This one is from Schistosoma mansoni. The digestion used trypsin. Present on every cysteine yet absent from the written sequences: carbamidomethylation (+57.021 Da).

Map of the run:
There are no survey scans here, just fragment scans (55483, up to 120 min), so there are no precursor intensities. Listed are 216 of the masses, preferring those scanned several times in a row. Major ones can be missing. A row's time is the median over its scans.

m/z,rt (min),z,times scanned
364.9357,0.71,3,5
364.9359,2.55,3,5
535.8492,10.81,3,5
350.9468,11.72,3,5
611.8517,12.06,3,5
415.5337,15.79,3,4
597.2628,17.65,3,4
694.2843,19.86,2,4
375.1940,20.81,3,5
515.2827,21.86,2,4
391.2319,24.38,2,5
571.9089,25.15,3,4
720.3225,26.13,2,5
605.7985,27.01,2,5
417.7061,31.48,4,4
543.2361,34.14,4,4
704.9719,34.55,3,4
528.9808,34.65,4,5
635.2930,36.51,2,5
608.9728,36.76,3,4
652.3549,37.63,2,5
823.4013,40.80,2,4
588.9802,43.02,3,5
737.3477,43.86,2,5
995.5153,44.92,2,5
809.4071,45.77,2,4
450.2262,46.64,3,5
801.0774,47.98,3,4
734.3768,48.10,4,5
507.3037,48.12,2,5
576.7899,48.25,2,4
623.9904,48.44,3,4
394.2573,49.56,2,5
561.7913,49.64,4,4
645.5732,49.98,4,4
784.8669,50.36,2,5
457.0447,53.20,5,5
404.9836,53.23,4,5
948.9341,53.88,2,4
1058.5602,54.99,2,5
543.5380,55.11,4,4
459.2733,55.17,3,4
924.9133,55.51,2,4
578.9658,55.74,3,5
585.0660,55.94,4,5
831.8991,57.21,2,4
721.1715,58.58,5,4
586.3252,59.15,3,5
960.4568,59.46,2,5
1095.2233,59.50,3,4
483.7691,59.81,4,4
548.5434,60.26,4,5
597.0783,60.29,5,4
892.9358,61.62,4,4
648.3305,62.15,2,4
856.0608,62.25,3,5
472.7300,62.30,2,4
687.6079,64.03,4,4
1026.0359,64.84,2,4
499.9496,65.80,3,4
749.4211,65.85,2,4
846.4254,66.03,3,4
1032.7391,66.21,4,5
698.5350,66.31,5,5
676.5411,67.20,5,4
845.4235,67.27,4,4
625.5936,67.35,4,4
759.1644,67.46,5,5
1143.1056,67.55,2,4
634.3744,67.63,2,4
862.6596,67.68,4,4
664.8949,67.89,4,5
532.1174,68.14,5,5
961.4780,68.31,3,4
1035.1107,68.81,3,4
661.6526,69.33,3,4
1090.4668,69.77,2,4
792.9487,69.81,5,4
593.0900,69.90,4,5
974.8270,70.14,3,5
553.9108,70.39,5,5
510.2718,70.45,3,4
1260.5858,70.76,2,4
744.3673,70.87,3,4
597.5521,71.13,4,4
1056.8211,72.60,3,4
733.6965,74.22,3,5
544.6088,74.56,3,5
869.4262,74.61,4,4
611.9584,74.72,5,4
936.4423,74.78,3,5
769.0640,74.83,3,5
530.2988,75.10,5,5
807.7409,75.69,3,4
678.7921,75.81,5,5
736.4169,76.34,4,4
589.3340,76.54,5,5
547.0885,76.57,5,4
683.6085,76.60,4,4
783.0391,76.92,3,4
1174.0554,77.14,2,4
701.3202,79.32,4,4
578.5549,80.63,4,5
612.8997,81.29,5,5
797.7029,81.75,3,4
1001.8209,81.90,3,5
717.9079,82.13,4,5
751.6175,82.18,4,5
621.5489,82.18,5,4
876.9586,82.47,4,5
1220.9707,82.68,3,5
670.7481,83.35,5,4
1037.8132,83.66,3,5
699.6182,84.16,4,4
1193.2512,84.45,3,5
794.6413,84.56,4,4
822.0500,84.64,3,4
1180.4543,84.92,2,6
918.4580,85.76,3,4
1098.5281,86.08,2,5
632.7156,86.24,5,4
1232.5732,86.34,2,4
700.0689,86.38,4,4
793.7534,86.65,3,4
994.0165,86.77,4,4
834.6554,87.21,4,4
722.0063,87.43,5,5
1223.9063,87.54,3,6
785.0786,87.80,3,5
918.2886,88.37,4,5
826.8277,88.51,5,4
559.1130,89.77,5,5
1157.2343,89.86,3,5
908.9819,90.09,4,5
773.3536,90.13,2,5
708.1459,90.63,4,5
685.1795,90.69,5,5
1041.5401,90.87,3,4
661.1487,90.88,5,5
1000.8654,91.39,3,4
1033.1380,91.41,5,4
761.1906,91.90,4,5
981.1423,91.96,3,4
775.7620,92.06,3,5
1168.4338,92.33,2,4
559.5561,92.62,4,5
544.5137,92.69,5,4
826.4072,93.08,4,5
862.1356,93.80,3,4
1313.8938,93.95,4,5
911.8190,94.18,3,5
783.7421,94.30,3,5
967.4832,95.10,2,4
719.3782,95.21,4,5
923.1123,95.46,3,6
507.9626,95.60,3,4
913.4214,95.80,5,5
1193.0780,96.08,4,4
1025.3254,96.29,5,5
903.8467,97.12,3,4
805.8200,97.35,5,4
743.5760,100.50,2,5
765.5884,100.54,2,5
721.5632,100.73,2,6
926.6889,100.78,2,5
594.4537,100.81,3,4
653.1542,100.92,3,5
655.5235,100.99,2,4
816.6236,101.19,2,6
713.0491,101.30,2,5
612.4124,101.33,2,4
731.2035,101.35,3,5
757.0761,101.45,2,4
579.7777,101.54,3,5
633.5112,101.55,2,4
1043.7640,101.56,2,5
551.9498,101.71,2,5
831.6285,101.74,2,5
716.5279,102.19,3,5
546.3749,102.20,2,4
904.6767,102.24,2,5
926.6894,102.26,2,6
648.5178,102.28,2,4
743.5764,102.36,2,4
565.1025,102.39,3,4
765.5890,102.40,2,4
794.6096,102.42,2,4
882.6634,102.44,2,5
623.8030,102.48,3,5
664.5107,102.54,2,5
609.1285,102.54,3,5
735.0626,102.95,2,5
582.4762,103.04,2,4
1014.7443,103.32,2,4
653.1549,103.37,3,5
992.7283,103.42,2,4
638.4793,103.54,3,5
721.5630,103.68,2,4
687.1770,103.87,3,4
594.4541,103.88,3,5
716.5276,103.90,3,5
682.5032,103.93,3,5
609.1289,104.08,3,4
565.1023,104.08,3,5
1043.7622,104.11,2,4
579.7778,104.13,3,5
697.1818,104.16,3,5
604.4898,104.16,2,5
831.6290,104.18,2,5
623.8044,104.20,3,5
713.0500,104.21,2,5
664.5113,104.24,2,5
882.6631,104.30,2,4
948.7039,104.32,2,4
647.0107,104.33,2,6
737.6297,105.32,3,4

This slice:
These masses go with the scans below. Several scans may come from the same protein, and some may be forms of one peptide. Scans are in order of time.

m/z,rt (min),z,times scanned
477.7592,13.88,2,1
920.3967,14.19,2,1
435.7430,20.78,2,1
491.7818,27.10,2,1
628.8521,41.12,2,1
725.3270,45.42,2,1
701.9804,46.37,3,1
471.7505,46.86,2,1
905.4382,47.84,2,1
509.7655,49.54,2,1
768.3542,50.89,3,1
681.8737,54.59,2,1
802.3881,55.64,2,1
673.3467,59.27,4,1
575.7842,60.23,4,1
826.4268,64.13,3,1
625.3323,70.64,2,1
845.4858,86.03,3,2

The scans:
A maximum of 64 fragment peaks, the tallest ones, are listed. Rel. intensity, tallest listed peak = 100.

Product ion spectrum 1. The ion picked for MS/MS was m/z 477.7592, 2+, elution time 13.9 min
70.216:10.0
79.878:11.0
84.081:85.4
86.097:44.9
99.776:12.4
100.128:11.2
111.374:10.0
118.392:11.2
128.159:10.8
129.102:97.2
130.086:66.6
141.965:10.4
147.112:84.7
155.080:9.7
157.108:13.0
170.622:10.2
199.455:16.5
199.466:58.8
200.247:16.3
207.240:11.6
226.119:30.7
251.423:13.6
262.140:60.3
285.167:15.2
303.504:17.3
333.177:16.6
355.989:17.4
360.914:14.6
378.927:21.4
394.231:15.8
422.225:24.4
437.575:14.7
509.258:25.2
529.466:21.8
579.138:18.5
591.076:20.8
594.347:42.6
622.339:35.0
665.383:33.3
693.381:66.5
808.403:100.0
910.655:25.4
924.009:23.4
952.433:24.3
Top candidate: RQHSLADK
Certainty: firm
Other possibilities: nothing close
Peak identities: 147.112 y1+ +K | 262.140 y2+ +D | 333.177 y3+ +A | 285.167 b2+ +RQ | 422.225 b3+ +H | 509.258 b4+ +S | 622.339 b5+ +L | 693.381 b6+ +A | 808.403 b7+ +D | 129.102 y1-H2O+ | 130.086 y1-NH3+ | 394.231 a3+ | 594.347 a5+ | 665.383 a6+ | 84.081 K-NH3 immonium | 86.097 L/I immonium

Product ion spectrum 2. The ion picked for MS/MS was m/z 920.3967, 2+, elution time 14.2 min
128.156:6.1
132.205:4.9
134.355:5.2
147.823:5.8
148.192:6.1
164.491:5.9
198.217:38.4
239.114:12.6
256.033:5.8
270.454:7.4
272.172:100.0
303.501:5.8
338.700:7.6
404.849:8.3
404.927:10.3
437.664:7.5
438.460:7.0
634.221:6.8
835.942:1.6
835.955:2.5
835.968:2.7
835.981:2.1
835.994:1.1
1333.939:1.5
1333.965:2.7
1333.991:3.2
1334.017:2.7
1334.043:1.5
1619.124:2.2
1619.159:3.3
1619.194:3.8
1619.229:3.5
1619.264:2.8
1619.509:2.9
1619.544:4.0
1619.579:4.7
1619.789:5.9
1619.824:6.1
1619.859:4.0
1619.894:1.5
Top candidate: none found

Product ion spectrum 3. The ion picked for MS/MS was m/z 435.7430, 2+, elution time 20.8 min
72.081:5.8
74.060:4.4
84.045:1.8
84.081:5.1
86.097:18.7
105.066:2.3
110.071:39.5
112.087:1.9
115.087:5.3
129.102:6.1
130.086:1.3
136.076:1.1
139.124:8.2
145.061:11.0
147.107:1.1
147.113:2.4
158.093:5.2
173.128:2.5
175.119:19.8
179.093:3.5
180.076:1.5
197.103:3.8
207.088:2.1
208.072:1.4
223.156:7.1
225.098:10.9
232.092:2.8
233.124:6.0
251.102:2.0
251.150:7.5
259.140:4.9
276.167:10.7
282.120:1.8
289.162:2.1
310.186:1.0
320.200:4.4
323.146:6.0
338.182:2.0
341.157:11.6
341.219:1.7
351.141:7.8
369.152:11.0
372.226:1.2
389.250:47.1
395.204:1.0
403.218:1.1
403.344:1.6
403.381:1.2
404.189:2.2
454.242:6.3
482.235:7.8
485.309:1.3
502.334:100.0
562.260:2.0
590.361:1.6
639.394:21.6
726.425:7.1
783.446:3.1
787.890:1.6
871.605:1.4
Top candidate: SGSHLLTR
Certainty: firm
Other possibilities: nothing close
Peak identities: 175.119 y1+ +R | 276.167 y2+ +T | 389.250 y3+ +L | 502.334 y4+ +L | 639.394 y5+ +H | 320.200 y5++ | 726.425 y6+ +S | 783.446 y7+ +G | 145.061 b2+ +SG | 232.092 b3+ +S | 369.152 b4+ +H | 482.235 b5+ +L | 158.093 y1-NH3+ | 259.140 y2-NH3+ | 372.226 y3-NH3+ | 485.309 y4-NH3+ | 351.141 b4-H2O+ | 289.162 b6-H2O++ | 341.157 a4+ | 454.242 a5+ | 197.103 int(SH-CO) | 207.088 int(SH-H2O) | 223.156 int(HL-CO) | 225.098 int(SH) | 251.150 int(HL) | 282.120 int(GSH) | 338.182 int(SHL) | 395.204 int(GSHL) | 74.060 T immonium | 86.097 L/I immonium | 110.071 H immonium | 112.087 R-NH3 immonium

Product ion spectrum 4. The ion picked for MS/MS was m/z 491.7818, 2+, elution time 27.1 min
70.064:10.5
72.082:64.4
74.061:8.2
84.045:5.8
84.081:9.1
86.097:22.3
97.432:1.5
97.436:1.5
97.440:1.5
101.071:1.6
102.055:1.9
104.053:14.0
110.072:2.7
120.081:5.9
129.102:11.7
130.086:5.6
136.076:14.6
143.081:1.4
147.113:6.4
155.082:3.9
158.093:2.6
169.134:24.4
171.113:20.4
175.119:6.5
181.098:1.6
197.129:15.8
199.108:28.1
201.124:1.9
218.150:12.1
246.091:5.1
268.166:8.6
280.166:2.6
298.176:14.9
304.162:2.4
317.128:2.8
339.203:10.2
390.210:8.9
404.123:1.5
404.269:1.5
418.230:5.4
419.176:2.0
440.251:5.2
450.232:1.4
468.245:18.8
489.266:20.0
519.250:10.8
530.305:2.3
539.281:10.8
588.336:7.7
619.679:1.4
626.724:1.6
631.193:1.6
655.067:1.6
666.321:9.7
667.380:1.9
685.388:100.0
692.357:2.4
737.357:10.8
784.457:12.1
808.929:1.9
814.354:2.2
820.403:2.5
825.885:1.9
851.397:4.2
Top candidate: TPVPVAAEAK
Certainty: firm
Other possibilities: nothing close
Peak identities: 147.113 y1+ +K | 218.150 y2+ +A | 418.230 y4+ +AE | 489.266 y5+ +A | 588.336 y6+ +V | 685.388 y7+ +P | 784.457 y8+ +V | 199.108 b2+ +TP | 298.176 b3+ +V | 129.102 y1-H2O+ | 130.086 y1-NH3+ | 201.124 y2-NH3+ | 667.380 y7-H2O+ | 181.098 b2-H2O+ | 280.166 b3-H2O+ | 74.061 a1+ | 171.113 a2+ | 143.081 int(AA) | 169.134 int(PV-CO) | 197.129 int(PV) | 268.166 int(PVA) | 339.203 int(PVAA) | 468.245 int(PVAAE) | 539.281 int(PVAAEA) | 70.064 P immonium | 72.082 V immonium | 84.045 E-H2O immonium | 84.081 K-NH3 immonium | 102.055 E immonium
Likely co-fragmented peptide: MNAFEGGTR, 2+, precursor 491.72. Ions: 175.119 y1+ | 246.091 b2+ | 317.128 b3+ | 390.210 y4+ | 519.250 y5+ | 666.321 y6+ | 737.357 y7+ | 851.397 y8+

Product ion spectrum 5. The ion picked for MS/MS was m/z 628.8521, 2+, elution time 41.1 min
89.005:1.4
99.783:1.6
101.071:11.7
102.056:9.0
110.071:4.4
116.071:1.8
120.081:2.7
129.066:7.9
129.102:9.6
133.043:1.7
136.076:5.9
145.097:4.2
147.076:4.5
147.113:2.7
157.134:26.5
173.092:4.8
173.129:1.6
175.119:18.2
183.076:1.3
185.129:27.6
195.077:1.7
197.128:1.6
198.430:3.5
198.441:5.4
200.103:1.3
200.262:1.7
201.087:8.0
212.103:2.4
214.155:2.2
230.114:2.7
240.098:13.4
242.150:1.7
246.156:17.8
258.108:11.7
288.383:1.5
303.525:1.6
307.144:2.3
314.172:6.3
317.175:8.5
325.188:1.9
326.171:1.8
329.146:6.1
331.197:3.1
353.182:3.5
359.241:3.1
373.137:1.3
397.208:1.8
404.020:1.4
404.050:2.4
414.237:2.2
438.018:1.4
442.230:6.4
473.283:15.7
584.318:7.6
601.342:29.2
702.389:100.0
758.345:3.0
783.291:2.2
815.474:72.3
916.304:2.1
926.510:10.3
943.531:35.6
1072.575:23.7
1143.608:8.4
Top candidate: LAEQLTQNLAR
Certainty: firm
Other possibilities: nothing close
Peak identities: 175.119 y1+ +R | 246.156 y2+ +A | 359.241 y3+ +L | 473.283 y4+ +N | 601.342 y5+ +Q | 702.389 y6+ +T | 815.474 y7+ +L | 943.531 y8+ +Q | 1072.575 y9+ +E | 1143.608 y10+ +A | 185.129 b2+ +LA | 314.172 b3+ +E | 442.230 b4+ +Q | 584.318 y5-NH3+ | 926.510 y8-NH3+ | 157.134 a2+ | 414.237 a4+ | 173.092 int(AE-CO) | 183.076 int(AE-H2O) | 201.087 int(AE) | 212.103 int(TQ-H2O) | 214.155 int(QL-CO) | 230.114 int(TQ) | 240.098 int(EQ-H2O) | 242.150 int(QL) | 258.108 int(EQ) | 329.146 int(AEQ) | 101.071 Q immonium | 102.056 E immonium

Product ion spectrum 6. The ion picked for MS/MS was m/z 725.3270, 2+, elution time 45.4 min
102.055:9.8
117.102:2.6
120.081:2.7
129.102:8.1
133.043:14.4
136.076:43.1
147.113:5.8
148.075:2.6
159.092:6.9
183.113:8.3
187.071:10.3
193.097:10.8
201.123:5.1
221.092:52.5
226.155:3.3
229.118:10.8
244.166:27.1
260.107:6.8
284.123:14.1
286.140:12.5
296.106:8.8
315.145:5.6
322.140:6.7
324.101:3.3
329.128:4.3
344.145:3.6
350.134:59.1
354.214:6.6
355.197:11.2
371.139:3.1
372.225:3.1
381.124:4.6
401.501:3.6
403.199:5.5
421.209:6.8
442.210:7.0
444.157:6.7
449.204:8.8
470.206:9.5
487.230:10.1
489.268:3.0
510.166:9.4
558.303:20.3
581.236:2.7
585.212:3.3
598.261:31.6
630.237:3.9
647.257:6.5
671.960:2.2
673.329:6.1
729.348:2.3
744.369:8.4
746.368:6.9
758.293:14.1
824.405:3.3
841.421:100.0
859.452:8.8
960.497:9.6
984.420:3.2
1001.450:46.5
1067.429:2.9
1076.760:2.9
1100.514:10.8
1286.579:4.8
Top candidate: YGEVCPADWQPK
Certainty: firm
Other possibilities: nothing close
Peak identities: 147.113 y1+ +K | 244.166 y2+ +P | 372.225 y3+ +Q | 558.303 y4+ +W | 673.329 y5+ +D | 744.369 y6+ +A | 841.421 y7+ +P | 421.209 y7++ | 1001.450 y8+ +C | 1100.514 y9+ +V | 1286.579 y11+ +GE | 221.092 b2+ +YG | 350.134 b3+ +E | 449.204 b4+ +V | 129.102 y1-H2O+ | 226.155 y2-H2O+ | 354.214 y3-H2O+ | 355.197 y3-NH3+ | 984.420 y8-NH3+ | 193.097 a2+ | 322.140 a3+ | 187.071 int(GE) | 260.107 int(VC) | 284.123 int(PAD) | 286.140 int(GEV) | 315.145 int(WQ) | 329.128 int(CPA) | 444.157 int(CPAD) | 470.206 int(PADW) | 598.261 int(PADWQ) | 102.055 E immonium | 133.043 C(cam) immonium | 136.076 Y immonium | 159.092 W immonium
Likely co-fragmented peptide: IDDFTIQEDQVK, 2+, precursor 725.86. Ions: 229.118 b2+ | 344.145 b3+ | 489.268 y4+ | 746.368 y6+ | 859.452 y7+ | 960.497 y8+

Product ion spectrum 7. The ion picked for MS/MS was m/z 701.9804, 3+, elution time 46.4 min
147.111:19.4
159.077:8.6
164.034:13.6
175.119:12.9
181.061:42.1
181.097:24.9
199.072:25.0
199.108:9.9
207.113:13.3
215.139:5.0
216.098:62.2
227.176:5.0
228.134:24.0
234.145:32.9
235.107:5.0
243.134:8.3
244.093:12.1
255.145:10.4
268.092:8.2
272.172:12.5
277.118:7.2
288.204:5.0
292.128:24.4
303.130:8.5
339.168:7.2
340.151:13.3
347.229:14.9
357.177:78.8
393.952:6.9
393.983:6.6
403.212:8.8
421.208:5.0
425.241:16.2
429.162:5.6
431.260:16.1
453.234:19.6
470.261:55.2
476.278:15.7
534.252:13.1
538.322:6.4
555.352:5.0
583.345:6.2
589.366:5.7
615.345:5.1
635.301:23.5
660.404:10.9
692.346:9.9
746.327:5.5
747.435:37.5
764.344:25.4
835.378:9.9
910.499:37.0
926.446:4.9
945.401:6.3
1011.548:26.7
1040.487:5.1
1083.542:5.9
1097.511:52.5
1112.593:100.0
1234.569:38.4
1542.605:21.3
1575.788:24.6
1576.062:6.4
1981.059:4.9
Top candidate: SQSSFEGFHGNSFSEELSK
Certainty: firm
Other possibilities: nothing close
Peak identities: 147.111 y1+ +K | 234.145 y2+ +S | 347.229 y3+ +L | 692.346 y6+ +SEE | 926.446 y8+ +SF | 1040.487 y9+ +N | 1097.511 y10+ +G | 1234.569 y11+ +H | 216.098 b2+ +SQ | 303.130 b3+ +S | 199.072 b2-NH3+
Likely co-fragmented peptide: YQTTYSALSTLR, 2+, precursor 702.36. Ions: 175.119 y1+ | 288.204 y2+ | 292.128 b2+ | 589.366 y5+ | 660.404 y6+ | 747.435 y7+ | 910.499 y8+ | 1011.548 y9+ | 1112.593 y10+

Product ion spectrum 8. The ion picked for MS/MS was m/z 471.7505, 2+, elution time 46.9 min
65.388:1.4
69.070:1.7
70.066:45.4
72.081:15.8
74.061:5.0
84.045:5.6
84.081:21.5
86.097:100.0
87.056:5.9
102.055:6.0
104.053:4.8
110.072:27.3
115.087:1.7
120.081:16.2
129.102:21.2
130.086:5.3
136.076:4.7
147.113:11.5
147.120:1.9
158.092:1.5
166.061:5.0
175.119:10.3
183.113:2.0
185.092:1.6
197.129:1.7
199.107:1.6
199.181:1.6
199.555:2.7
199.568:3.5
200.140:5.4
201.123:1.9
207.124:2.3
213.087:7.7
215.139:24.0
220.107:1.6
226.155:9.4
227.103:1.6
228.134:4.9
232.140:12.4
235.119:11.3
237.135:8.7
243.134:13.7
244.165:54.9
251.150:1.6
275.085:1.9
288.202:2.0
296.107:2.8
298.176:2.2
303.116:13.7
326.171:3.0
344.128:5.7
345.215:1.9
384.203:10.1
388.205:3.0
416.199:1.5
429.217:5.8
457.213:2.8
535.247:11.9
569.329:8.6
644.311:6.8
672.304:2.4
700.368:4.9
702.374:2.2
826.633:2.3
Top candidate: LEMPDIPK
Certainty: tentative
Other possibilities: nothing close
Peak identities: 147.113 y1+ +K | 244.165 y2+ +P | 569.329 y5+ +PDI | 700.368 y6+ +M | 243.134 b2+ +LE | 129.102 y1-H2O+ | 130.086 y1-NH3+ | 226.155 y2-H2O+ | 215.139 a2+ | 185.092 int(PD-CO) | 213.087 int(PD) | 326.171 int(PDI) | 344.128 int(MPD) | 457.213 int(MPDI) | 70.066 P immonium | 84.045 E-H2O immonium | 84.081 K-NH3 immonium | 86.097 L/I immonium | 102.055 E immonium | 104.053 M immonium

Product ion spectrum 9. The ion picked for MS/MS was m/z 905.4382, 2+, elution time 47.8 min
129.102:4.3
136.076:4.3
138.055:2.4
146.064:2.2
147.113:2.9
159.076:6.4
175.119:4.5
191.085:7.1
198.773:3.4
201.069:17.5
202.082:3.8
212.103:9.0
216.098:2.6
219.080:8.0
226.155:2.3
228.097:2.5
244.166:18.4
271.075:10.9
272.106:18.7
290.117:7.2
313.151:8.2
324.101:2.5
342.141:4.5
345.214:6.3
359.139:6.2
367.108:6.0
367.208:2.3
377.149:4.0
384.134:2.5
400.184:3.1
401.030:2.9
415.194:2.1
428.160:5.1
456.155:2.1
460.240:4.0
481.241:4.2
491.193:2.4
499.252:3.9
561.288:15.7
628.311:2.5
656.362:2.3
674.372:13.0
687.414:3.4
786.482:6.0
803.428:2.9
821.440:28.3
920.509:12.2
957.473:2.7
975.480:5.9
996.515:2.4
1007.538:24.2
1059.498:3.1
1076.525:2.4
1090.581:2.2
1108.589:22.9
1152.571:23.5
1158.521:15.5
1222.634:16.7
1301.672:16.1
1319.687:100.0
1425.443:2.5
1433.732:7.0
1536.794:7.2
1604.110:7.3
Top candidate: MSASNPNTSVFLTDTPK
Certainty: firm
Other possibilities: nothing close
Peak identities: 147.113 y1+ +K | 244.166 y2+ +P | 345.214 y3+ +T | 460.240 y4+ +D | 561.288 y5+ +T | 674.372 y6+ +L | 821.440 y7+ +F | 920.509 y8+ +V | 1007.538 y9+ +S | 1108.589 y10+ +T | 1222.634 y11+ +N | 1319.687 y12+ +P | 1433.732 y13+ +N | 219.080 b2+ +MS | 290.117 b3+ +A | 377.149 b4+ +S | 491.193 b5+ +N | 129.102 y1-H2O+ | 226.155 y2-H2O+ | 656.362 y6-H2O+ | 803.428 y7-H2O+ | 1090.581 y10-H2O+ | 1301.672 y12-H2O+ | 201.069 b2-H2O+ | 272.106 b3-H2O+ | 359.139 b4-H2O+ | 191.085 a2+ | 159.076 int(SA) | 202.082 int(SN) | 212.103 int(NP) | 216.098 int(NT) | 313.151 int(PNT) | 400.184 int(PNTS) | 499.252 int(PNTSV)

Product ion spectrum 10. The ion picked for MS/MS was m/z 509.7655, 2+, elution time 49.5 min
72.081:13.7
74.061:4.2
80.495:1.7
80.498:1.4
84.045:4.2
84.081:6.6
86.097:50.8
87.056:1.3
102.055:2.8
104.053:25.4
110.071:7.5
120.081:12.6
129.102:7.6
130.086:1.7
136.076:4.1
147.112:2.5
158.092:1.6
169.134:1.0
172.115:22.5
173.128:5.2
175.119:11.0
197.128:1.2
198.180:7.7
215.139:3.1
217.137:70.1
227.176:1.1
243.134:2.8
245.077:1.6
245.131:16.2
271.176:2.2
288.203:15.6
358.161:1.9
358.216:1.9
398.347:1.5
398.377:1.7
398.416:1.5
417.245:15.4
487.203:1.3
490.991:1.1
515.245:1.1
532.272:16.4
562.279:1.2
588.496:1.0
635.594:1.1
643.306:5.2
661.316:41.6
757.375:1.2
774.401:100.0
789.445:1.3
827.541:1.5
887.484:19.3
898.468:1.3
Top candidate: MLLEDELR
Certainty: firm
Other possibilities: nothing close
Peak identities: 175.119 y1+ +R | 288.203 y2+ +L | 417.245 y3+ +E | 532.272 y4+ +D | 661.316 y5+ +E | 774.401 y6+ +L | 887.484 y7+ +L | 245.131 b2+ +ML | 358.216 b3+ +L | 158.092 y1-NH3+ | 271.176 y2-NH3+ | 515.245 y4-NH3+ | 643.306 y5-H2O+ | 757.375 y6-NH3+ | 217.137 a2+ | 215.139 int(LE-CO) | 227.176 int(LL) | 243.134 int(LE) | 245.077 int(ED) | 358.161 int(LED) | 487.203 int(LEDE) | 84.045 E-H2O immonium | 86.097 L/I immonium | 102.055 E immonium | 104.053 M immonium

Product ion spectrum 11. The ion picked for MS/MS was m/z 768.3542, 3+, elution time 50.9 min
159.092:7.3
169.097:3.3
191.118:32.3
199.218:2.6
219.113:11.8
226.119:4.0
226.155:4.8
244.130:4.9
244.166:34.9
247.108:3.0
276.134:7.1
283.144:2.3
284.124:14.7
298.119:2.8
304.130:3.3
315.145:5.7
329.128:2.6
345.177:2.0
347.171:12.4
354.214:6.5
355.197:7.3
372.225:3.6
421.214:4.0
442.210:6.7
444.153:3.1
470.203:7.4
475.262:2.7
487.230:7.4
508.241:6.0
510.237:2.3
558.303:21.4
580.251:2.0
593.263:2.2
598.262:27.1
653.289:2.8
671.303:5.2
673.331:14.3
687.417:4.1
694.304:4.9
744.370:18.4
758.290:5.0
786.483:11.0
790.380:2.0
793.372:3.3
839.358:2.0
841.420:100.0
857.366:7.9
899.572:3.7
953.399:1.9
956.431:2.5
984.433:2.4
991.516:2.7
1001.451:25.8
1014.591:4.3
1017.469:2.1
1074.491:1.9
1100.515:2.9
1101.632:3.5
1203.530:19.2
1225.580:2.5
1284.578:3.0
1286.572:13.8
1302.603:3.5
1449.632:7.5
Relative to scan 6, this peptide measures about 853.40 Da heavier. Recurring here: that scan's y4+, y5+, y6+, y7+, y7++, y8+, y9+ and y11+. Shifted by that mass: that scan's b2+ to 1074.491 (b9+ here), b3+ to 1203.530 (b10+ here), b4+ to 1302.603 (b11+ here).
Top candidate: AFQYTDKYGEVCPADWQPK
Certainty: firm
Other possibilities: nothing close
Peak identities: 244.166 y2+ +PK | 372.225 y3+ +Q | 558.303 y4+ +W | 673.331 y5+ +D | 744.370 y6+ +A | 841.420 y7+ +P | 421.214 y7++ | 1001.451 y8+ +C | 1100.515 y9+ +V | 1286.572 y11+ +GE | 1449.632 y12+ +Y | 219.113 b2+ +AF | 347.171 b3+ +Q | 510.237 b4+ +Y | 1017.469 b8+ | 1074.491 b9+ +G | 1203.530 b10+ +E | 1302.603 b11+ +V | 226.155 y2-H2O+ | 354.214 y3-H2O+ | 355.197 y3-NH3+ | 984.433 y8-NH3+ | 1284.578 b11-H2O+ | 191.118 a2+ | 169.097 int(PA) | 226.119 int(QP) | 244.130 int(DK) | 276.134 int(FQ) | 284.124 int(PAD) | 315.145 int(WQ) | 329.128 int(CPA) | 345.177 int(TDK) | 444.153 int(CPAD) | 470.203 int(PADW) | 508.241 int(YTDK) | 598.262 int(PADWQ) | 159.092 W immonium

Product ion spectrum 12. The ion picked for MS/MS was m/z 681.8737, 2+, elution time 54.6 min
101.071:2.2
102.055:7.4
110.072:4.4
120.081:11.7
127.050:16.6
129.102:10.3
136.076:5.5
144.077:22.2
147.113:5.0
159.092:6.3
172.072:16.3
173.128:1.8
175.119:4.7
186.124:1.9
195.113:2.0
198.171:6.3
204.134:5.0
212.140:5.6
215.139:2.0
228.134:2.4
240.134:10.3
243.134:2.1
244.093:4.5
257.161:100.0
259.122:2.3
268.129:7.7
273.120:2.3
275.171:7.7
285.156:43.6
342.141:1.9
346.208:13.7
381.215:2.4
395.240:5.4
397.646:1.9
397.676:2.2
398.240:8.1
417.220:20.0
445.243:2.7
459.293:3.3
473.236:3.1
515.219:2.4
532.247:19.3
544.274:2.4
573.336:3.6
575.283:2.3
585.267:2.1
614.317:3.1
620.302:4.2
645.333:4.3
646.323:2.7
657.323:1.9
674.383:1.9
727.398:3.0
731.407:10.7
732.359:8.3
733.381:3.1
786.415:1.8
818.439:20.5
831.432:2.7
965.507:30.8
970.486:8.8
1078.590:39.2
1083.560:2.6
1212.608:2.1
Top candidate: none found
A peptide near this m/z would explain some peaks: KLEQDINELEVSLDGANR, 3+, precursor 681.68. Ions: 175.119 y1+ | 417.220 y4+ | 532.247 y5+ | 614.317 b5+ | 645.333 y6+ | 727.398 b6+ | 732.359 y7+ | 831.432 y8+ | 970.486 b8+ | 1212.608 b10+

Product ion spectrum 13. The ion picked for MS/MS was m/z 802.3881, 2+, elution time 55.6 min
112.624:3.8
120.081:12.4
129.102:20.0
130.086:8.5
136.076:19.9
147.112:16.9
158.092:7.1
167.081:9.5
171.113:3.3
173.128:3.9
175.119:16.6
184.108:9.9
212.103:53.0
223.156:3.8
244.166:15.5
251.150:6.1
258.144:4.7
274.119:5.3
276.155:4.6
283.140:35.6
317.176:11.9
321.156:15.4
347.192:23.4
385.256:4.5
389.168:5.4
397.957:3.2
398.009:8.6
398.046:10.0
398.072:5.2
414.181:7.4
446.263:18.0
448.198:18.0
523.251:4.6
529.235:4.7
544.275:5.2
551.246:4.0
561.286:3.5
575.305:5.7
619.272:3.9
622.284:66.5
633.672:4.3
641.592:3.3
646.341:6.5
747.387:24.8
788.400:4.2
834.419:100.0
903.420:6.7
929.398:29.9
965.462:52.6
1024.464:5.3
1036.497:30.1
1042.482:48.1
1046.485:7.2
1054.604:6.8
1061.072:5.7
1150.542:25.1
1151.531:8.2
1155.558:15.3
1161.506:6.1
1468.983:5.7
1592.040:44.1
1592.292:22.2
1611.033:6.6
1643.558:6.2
Top candidate: QDLPNAMSTAEVAEK
Certainty: firm
Other possibilities: nothing close
Peak identities: 147.112 y1+ +K | 276.155 y2+ +E | 347.192 y3+ +A | 446.263 y4+ +V | 575.305 y5+ +E | 646.341 y6+ +A | 747.387 y7+ +T | 834.419 y8+ +S | 965.462 y9+ +M | 1036.497 y10+ +A | 1150.542 y11+ +N | 129.102 y1-H2O+ | 130.086 y1-NH3+ | 258.144 y2-H2O+ | 551.246 b5-NH3+ | 622.284 b6-NH3+ | 171.113 int(VA) | 184.108 int(PN-CO) | 212.103 int(PN) | 283.140 int(PNA) | 389.168 int(STAE) | 414.181 int(PNAM)

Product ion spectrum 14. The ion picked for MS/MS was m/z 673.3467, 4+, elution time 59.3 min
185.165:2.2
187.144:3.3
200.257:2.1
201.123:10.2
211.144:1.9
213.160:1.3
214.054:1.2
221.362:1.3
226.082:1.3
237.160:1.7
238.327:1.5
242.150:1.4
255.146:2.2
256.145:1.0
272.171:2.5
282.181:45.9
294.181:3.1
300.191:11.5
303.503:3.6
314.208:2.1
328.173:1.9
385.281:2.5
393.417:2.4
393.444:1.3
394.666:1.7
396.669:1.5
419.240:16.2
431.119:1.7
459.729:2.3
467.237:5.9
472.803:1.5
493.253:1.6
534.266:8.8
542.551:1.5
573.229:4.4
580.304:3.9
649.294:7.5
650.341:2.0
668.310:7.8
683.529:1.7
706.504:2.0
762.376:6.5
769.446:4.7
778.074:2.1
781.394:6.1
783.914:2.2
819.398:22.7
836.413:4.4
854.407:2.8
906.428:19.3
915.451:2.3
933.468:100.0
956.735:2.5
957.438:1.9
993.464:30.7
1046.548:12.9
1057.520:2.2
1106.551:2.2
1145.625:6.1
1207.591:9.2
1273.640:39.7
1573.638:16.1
Top candidate: GRNPNEIHQLNPLTLSSGLDDFPR
Certainty: firm
Other possibilities: nothing close
Peak identities: 272.171 y2+ +PR | 419.240 y3+ +F | 534.266 y4+ +D | 649.294 y5+ +D | 762.376 y6+ +L | 819.398 y7+ +G | 906.428 y8+ +S | 993.464 y9+ +S | 1106.551 y10+ +L | 1207.591 y11+ +T | 328.173 b3+ +GRN | 668.310 b6+ +PNE | 781.394 b7+ +I | 459.729 b8++ +H | 580.304 b10++ +QL | 1273.640 b11+ +N | 255.146 y2-NH3+ | 783.914 b14-H2O++ | 201.123 int(LS) | 211.144 int(PL) | 242.150 int(QL) | 493.253 int(HQLN)

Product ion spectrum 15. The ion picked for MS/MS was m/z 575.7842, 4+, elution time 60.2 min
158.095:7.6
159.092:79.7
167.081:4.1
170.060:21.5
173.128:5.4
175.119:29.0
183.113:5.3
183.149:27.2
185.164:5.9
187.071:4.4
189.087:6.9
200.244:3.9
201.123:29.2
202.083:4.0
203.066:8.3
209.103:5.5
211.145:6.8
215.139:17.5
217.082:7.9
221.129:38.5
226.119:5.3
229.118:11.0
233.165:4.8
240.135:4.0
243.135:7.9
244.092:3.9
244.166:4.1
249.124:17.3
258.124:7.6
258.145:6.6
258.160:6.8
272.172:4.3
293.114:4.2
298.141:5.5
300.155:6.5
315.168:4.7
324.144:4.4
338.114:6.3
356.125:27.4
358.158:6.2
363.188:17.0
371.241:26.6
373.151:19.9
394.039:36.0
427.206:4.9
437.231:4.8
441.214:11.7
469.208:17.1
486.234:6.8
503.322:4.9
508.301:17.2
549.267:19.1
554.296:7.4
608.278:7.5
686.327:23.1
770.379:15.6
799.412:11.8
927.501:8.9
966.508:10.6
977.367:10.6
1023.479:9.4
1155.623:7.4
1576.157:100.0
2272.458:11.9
Top candidate: WADLLSDQSELDKLHWSEK
Certainty: firm
Other possibilities: nothing close
Peak identities: 363.188 y3+ +SEK | 549.267 y4+ +W | 686.327 y5+ +H | 799.412 y6+ +L | 927.501 y7+ +K | 1155.623 y9+ +LD | 258.124 b2+ +WA | 373.151 b3+ +D | 486.234 b4+ +L | 258.145 y2-H2O+ | 300.155 int(ADL) | 437.231 int(LHW) | 159.092 W immonium

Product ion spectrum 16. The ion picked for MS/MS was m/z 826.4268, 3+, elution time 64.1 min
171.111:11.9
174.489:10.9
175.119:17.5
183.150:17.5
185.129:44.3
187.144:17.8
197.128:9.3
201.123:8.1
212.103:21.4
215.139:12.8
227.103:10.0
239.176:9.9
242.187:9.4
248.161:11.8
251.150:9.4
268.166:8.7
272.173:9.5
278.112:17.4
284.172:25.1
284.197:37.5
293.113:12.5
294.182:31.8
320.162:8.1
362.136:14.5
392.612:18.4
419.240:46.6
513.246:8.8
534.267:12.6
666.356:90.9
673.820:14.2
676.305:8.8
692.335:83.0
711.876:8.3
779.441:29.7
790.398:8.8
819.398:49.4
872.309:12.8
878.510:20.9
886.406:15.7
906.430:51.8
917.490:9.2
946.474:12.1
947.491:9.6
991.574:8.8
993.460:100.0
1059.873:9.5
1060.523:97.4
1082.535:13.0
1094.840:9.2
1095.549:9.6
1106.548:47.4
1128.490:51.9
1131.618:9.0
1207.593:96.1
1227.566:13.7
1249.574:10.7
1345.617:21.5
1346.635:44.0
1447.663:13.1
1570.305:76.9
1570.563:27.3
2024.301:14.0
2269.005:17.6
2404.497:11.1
Relative to scan 14, this peptide measures about 213.10 Da lighter. Recurring here: scan 14's y2+, y3+, y4+, y7+, y8+, y9+, y10+ and y11+. Shifted by that mass: scan 14's b11+ to 1060.523 (b9+ here).
Top candidate: NPNEIHQLNPLTLSSGLDDFPR
Certainty: good
Other possibilities: nothing close
Peak identities: 175.119 y1+ +R | 272.173 y2+ +P | 419.240 y3+ +F | 534.267 y4+ +D | 819.398 y7+ +GLD | 906.430 y8+ +S | 993.460 y9+ +S | 1106.548 y10+ +L | 1207.593 y11+ +T | 212.103 b2+ +NP | 946.474 b8+ | 1060.523 b9+ +N

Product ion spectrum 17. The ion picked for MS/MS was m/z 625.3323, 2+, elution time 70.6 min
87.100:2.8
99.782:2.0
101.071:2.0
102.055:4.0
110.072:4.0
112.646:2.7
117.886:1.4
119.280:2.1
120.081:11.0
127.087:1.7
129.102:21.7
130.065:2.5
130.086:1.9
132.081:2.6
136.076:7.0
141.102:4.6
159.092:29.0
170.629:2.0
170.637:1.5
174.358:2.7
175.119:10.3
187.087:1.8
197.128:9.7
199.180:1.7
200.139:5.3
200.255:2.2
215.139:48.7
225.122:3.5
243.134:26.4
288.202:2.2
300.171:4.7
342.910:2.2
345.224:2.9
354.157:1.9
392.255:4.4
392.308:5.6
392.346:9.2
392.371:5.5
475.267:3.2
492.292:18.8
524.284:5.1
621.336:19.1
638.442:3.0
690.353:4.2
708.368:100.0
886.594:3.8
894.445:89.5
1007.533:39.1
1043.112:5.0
Top candidate: ELLWSEFGLR
Certainty: firm
Other possibilities: nothing close
Peak identities: 175.119 y1+ +R | 288.202 y2+ +L | 345.224 y3+ +G | 492.292 y4+ +F | 621.336 y5+ +E | 708.368 y6+ +S | 894.445 y7+ +W | 1007.533 y8+ +L | 243.134 b2+ +EL | 475.267 y4-NH3+ | 690.353 y6-H2O+ | 225.122 b2-H2O+ | 524.284 b4-H2O+ | 102.055 a1+ | 215.139 a2+ | 300.171 int(LW) | 120.081 F immonium | 159.092 W immonium

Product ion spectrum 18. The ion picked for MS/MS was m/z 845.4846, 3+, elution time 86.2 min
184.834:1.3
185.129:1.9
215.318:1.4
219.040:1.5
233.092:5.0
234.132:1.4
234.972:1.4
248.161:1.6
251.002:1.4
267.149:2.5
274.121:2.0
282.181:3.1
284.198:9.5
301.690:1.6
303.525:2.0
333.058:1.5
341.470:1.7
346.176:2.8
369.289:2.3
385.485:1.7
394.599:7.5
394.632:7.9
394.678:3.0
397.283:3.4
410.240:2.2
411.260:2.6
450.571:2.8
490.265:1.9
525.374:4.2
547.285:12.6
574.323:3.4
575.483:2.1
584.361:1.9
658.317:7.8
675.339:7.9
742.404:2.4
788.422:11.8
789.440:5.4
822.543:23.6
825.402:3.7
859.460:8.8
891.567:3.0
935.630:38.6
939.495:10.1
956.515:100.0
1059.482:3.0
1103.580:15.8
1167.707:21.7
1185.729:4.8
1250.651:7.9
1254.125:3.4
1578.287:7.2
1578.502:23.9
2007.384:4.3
Top candidate: LGLLKPSLIYSVFFPALQGNQTK
Certainty: firm
Other possibilities: nothing close
Peak identities: 248.161 y2+ +TK | 490.265 y4+ +NQ | 547.285 y5+ +G | 675.339 y6+ +Q | 788.422 y7+ +L | 859.460 y8+ +A | 956.515 y9+ +P | 1103.580 y10+ +F | 1250.651 y11+ +F | 284.198 b3+ +LGL | 397.283 b4+ +L | 525.374 b5+ +K | 822.543 b8+ +PSL | 935.630 b9+ +I | 1185.729 b11+ +YS | 658.317 y6-NH3+ | 939.495 y9-NH3+ | 1167.707 b11-H2O+ | 584.361 b11-H2O++ | 369.289 a4+ | 185.129 int(AL) | 282.181 int(PAL) | 410.240 int(PALQ) | 411.260 int(PSLI) | 574.323 int(PSLIY)

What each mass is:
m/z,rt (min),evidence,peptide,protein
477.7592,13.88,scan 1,RQHSLADK,Putative aquaporin-3 (G4V740)
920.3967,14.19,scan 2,unknown,-
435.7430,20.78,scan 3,SGSHLLTR,Putative aquaporin-3 (G4V740)
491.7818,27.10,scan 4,TPVPVAAEAK,Mannosyl-oligosaccharide glucosidase (A0A3Q0KDF2)
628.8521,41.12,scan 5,LAEQLTQNLAR,Mannosyl-oligosaccharide glucosidase (A0A3Q0KDF2)
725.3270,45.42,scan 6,YGEVCPADWQPK,Thioredoxin peroxidase (G4LXH7)
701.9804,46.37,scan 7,SQSSFEGFHGNSFSEELSK,Mannosyl-oligosaccharide glucosidase (A0A3Q0KDF2)
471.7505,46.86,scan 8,LEMPDIPK (uncertain),"Mannosyl-oligosaccharide glucosidase (A0A3Q0KDF2), if the peptide is right"
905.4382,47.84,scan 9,MSASNPNTSVFLTDTPK,"Tryptophan--tRNA ligase, cytoplasmic (G4VC69)"
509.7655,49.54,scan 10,MLLEDELR,ADP-ribosylation factor (G4VDJ6)
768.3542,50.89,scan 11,AFQYTDKYGEVCPADWQPK,Thioredoxin peroxidase (G4LXH7)
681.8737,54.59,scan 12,unknown,-
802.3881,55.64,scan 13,QDLPNAMSTAEVAEK,ADP-ribosylation factor (G4VDJ6)
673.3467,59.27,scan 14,GRNPNEIHQLNPLTLSSGLDDFPR,Mannosyl-oligosaccharide glucosidase (A0A3Q0KDF2)
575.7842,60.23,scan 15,WADLLSDQSELDKLHWSEK,Mannosyl-oligosaccharide glucosidase (A0A3Q0KDF2)
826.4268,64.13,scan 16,NPNEIHQLNPLTLSSGLDDFPR,Mannosyl-oligosaccharide glucosidase (A0A3Q0KDF2)
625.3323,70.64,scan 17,ELLWSEFGLR,Mannosyl-oligosaccharide glucosidase (A0A3Q0KDF2)
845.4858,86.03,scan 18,LGLLKPSLIYSVFFPALQGNQTK,"Tryptophan--tRNA ligase, cytoplasmic (G4VC69)"

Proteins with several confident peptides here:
- Scans 1 and 3: 2 peptides of Putative aquaporin-3 (G4V740). These scans cover residues 14-21 and 308-315 of its 317 residues.
- Scans 4, 5, 7, 14, 15, 16 and 17: 7 peptides of Mannosyl-oligosaccharide glucosidase (A0A3Q0KDF2). These scans cover residues 355-373, 575-598, 658-676, 757-766, 812-821 and 823-833 of its 877 residues. Scan 8 may belong here too.
- Scans 6 and 11: 2 peptides of Thioredoxin peroxidase (G4LXH7). These scans cover residues 182-200 of its 219 residues.
- Scans 9 and 18: 2 peptides of Tryptophan--tRNA ligase, cytoplasmic (G4VC69). These scans cover residues 267-306 of its 411 residues.
- Scans 10 and 13: 2 peptides of ADP-ribosylation factor (G4VDJ6). These scans cover residues 110-117 and 128-142 of its 181 residues.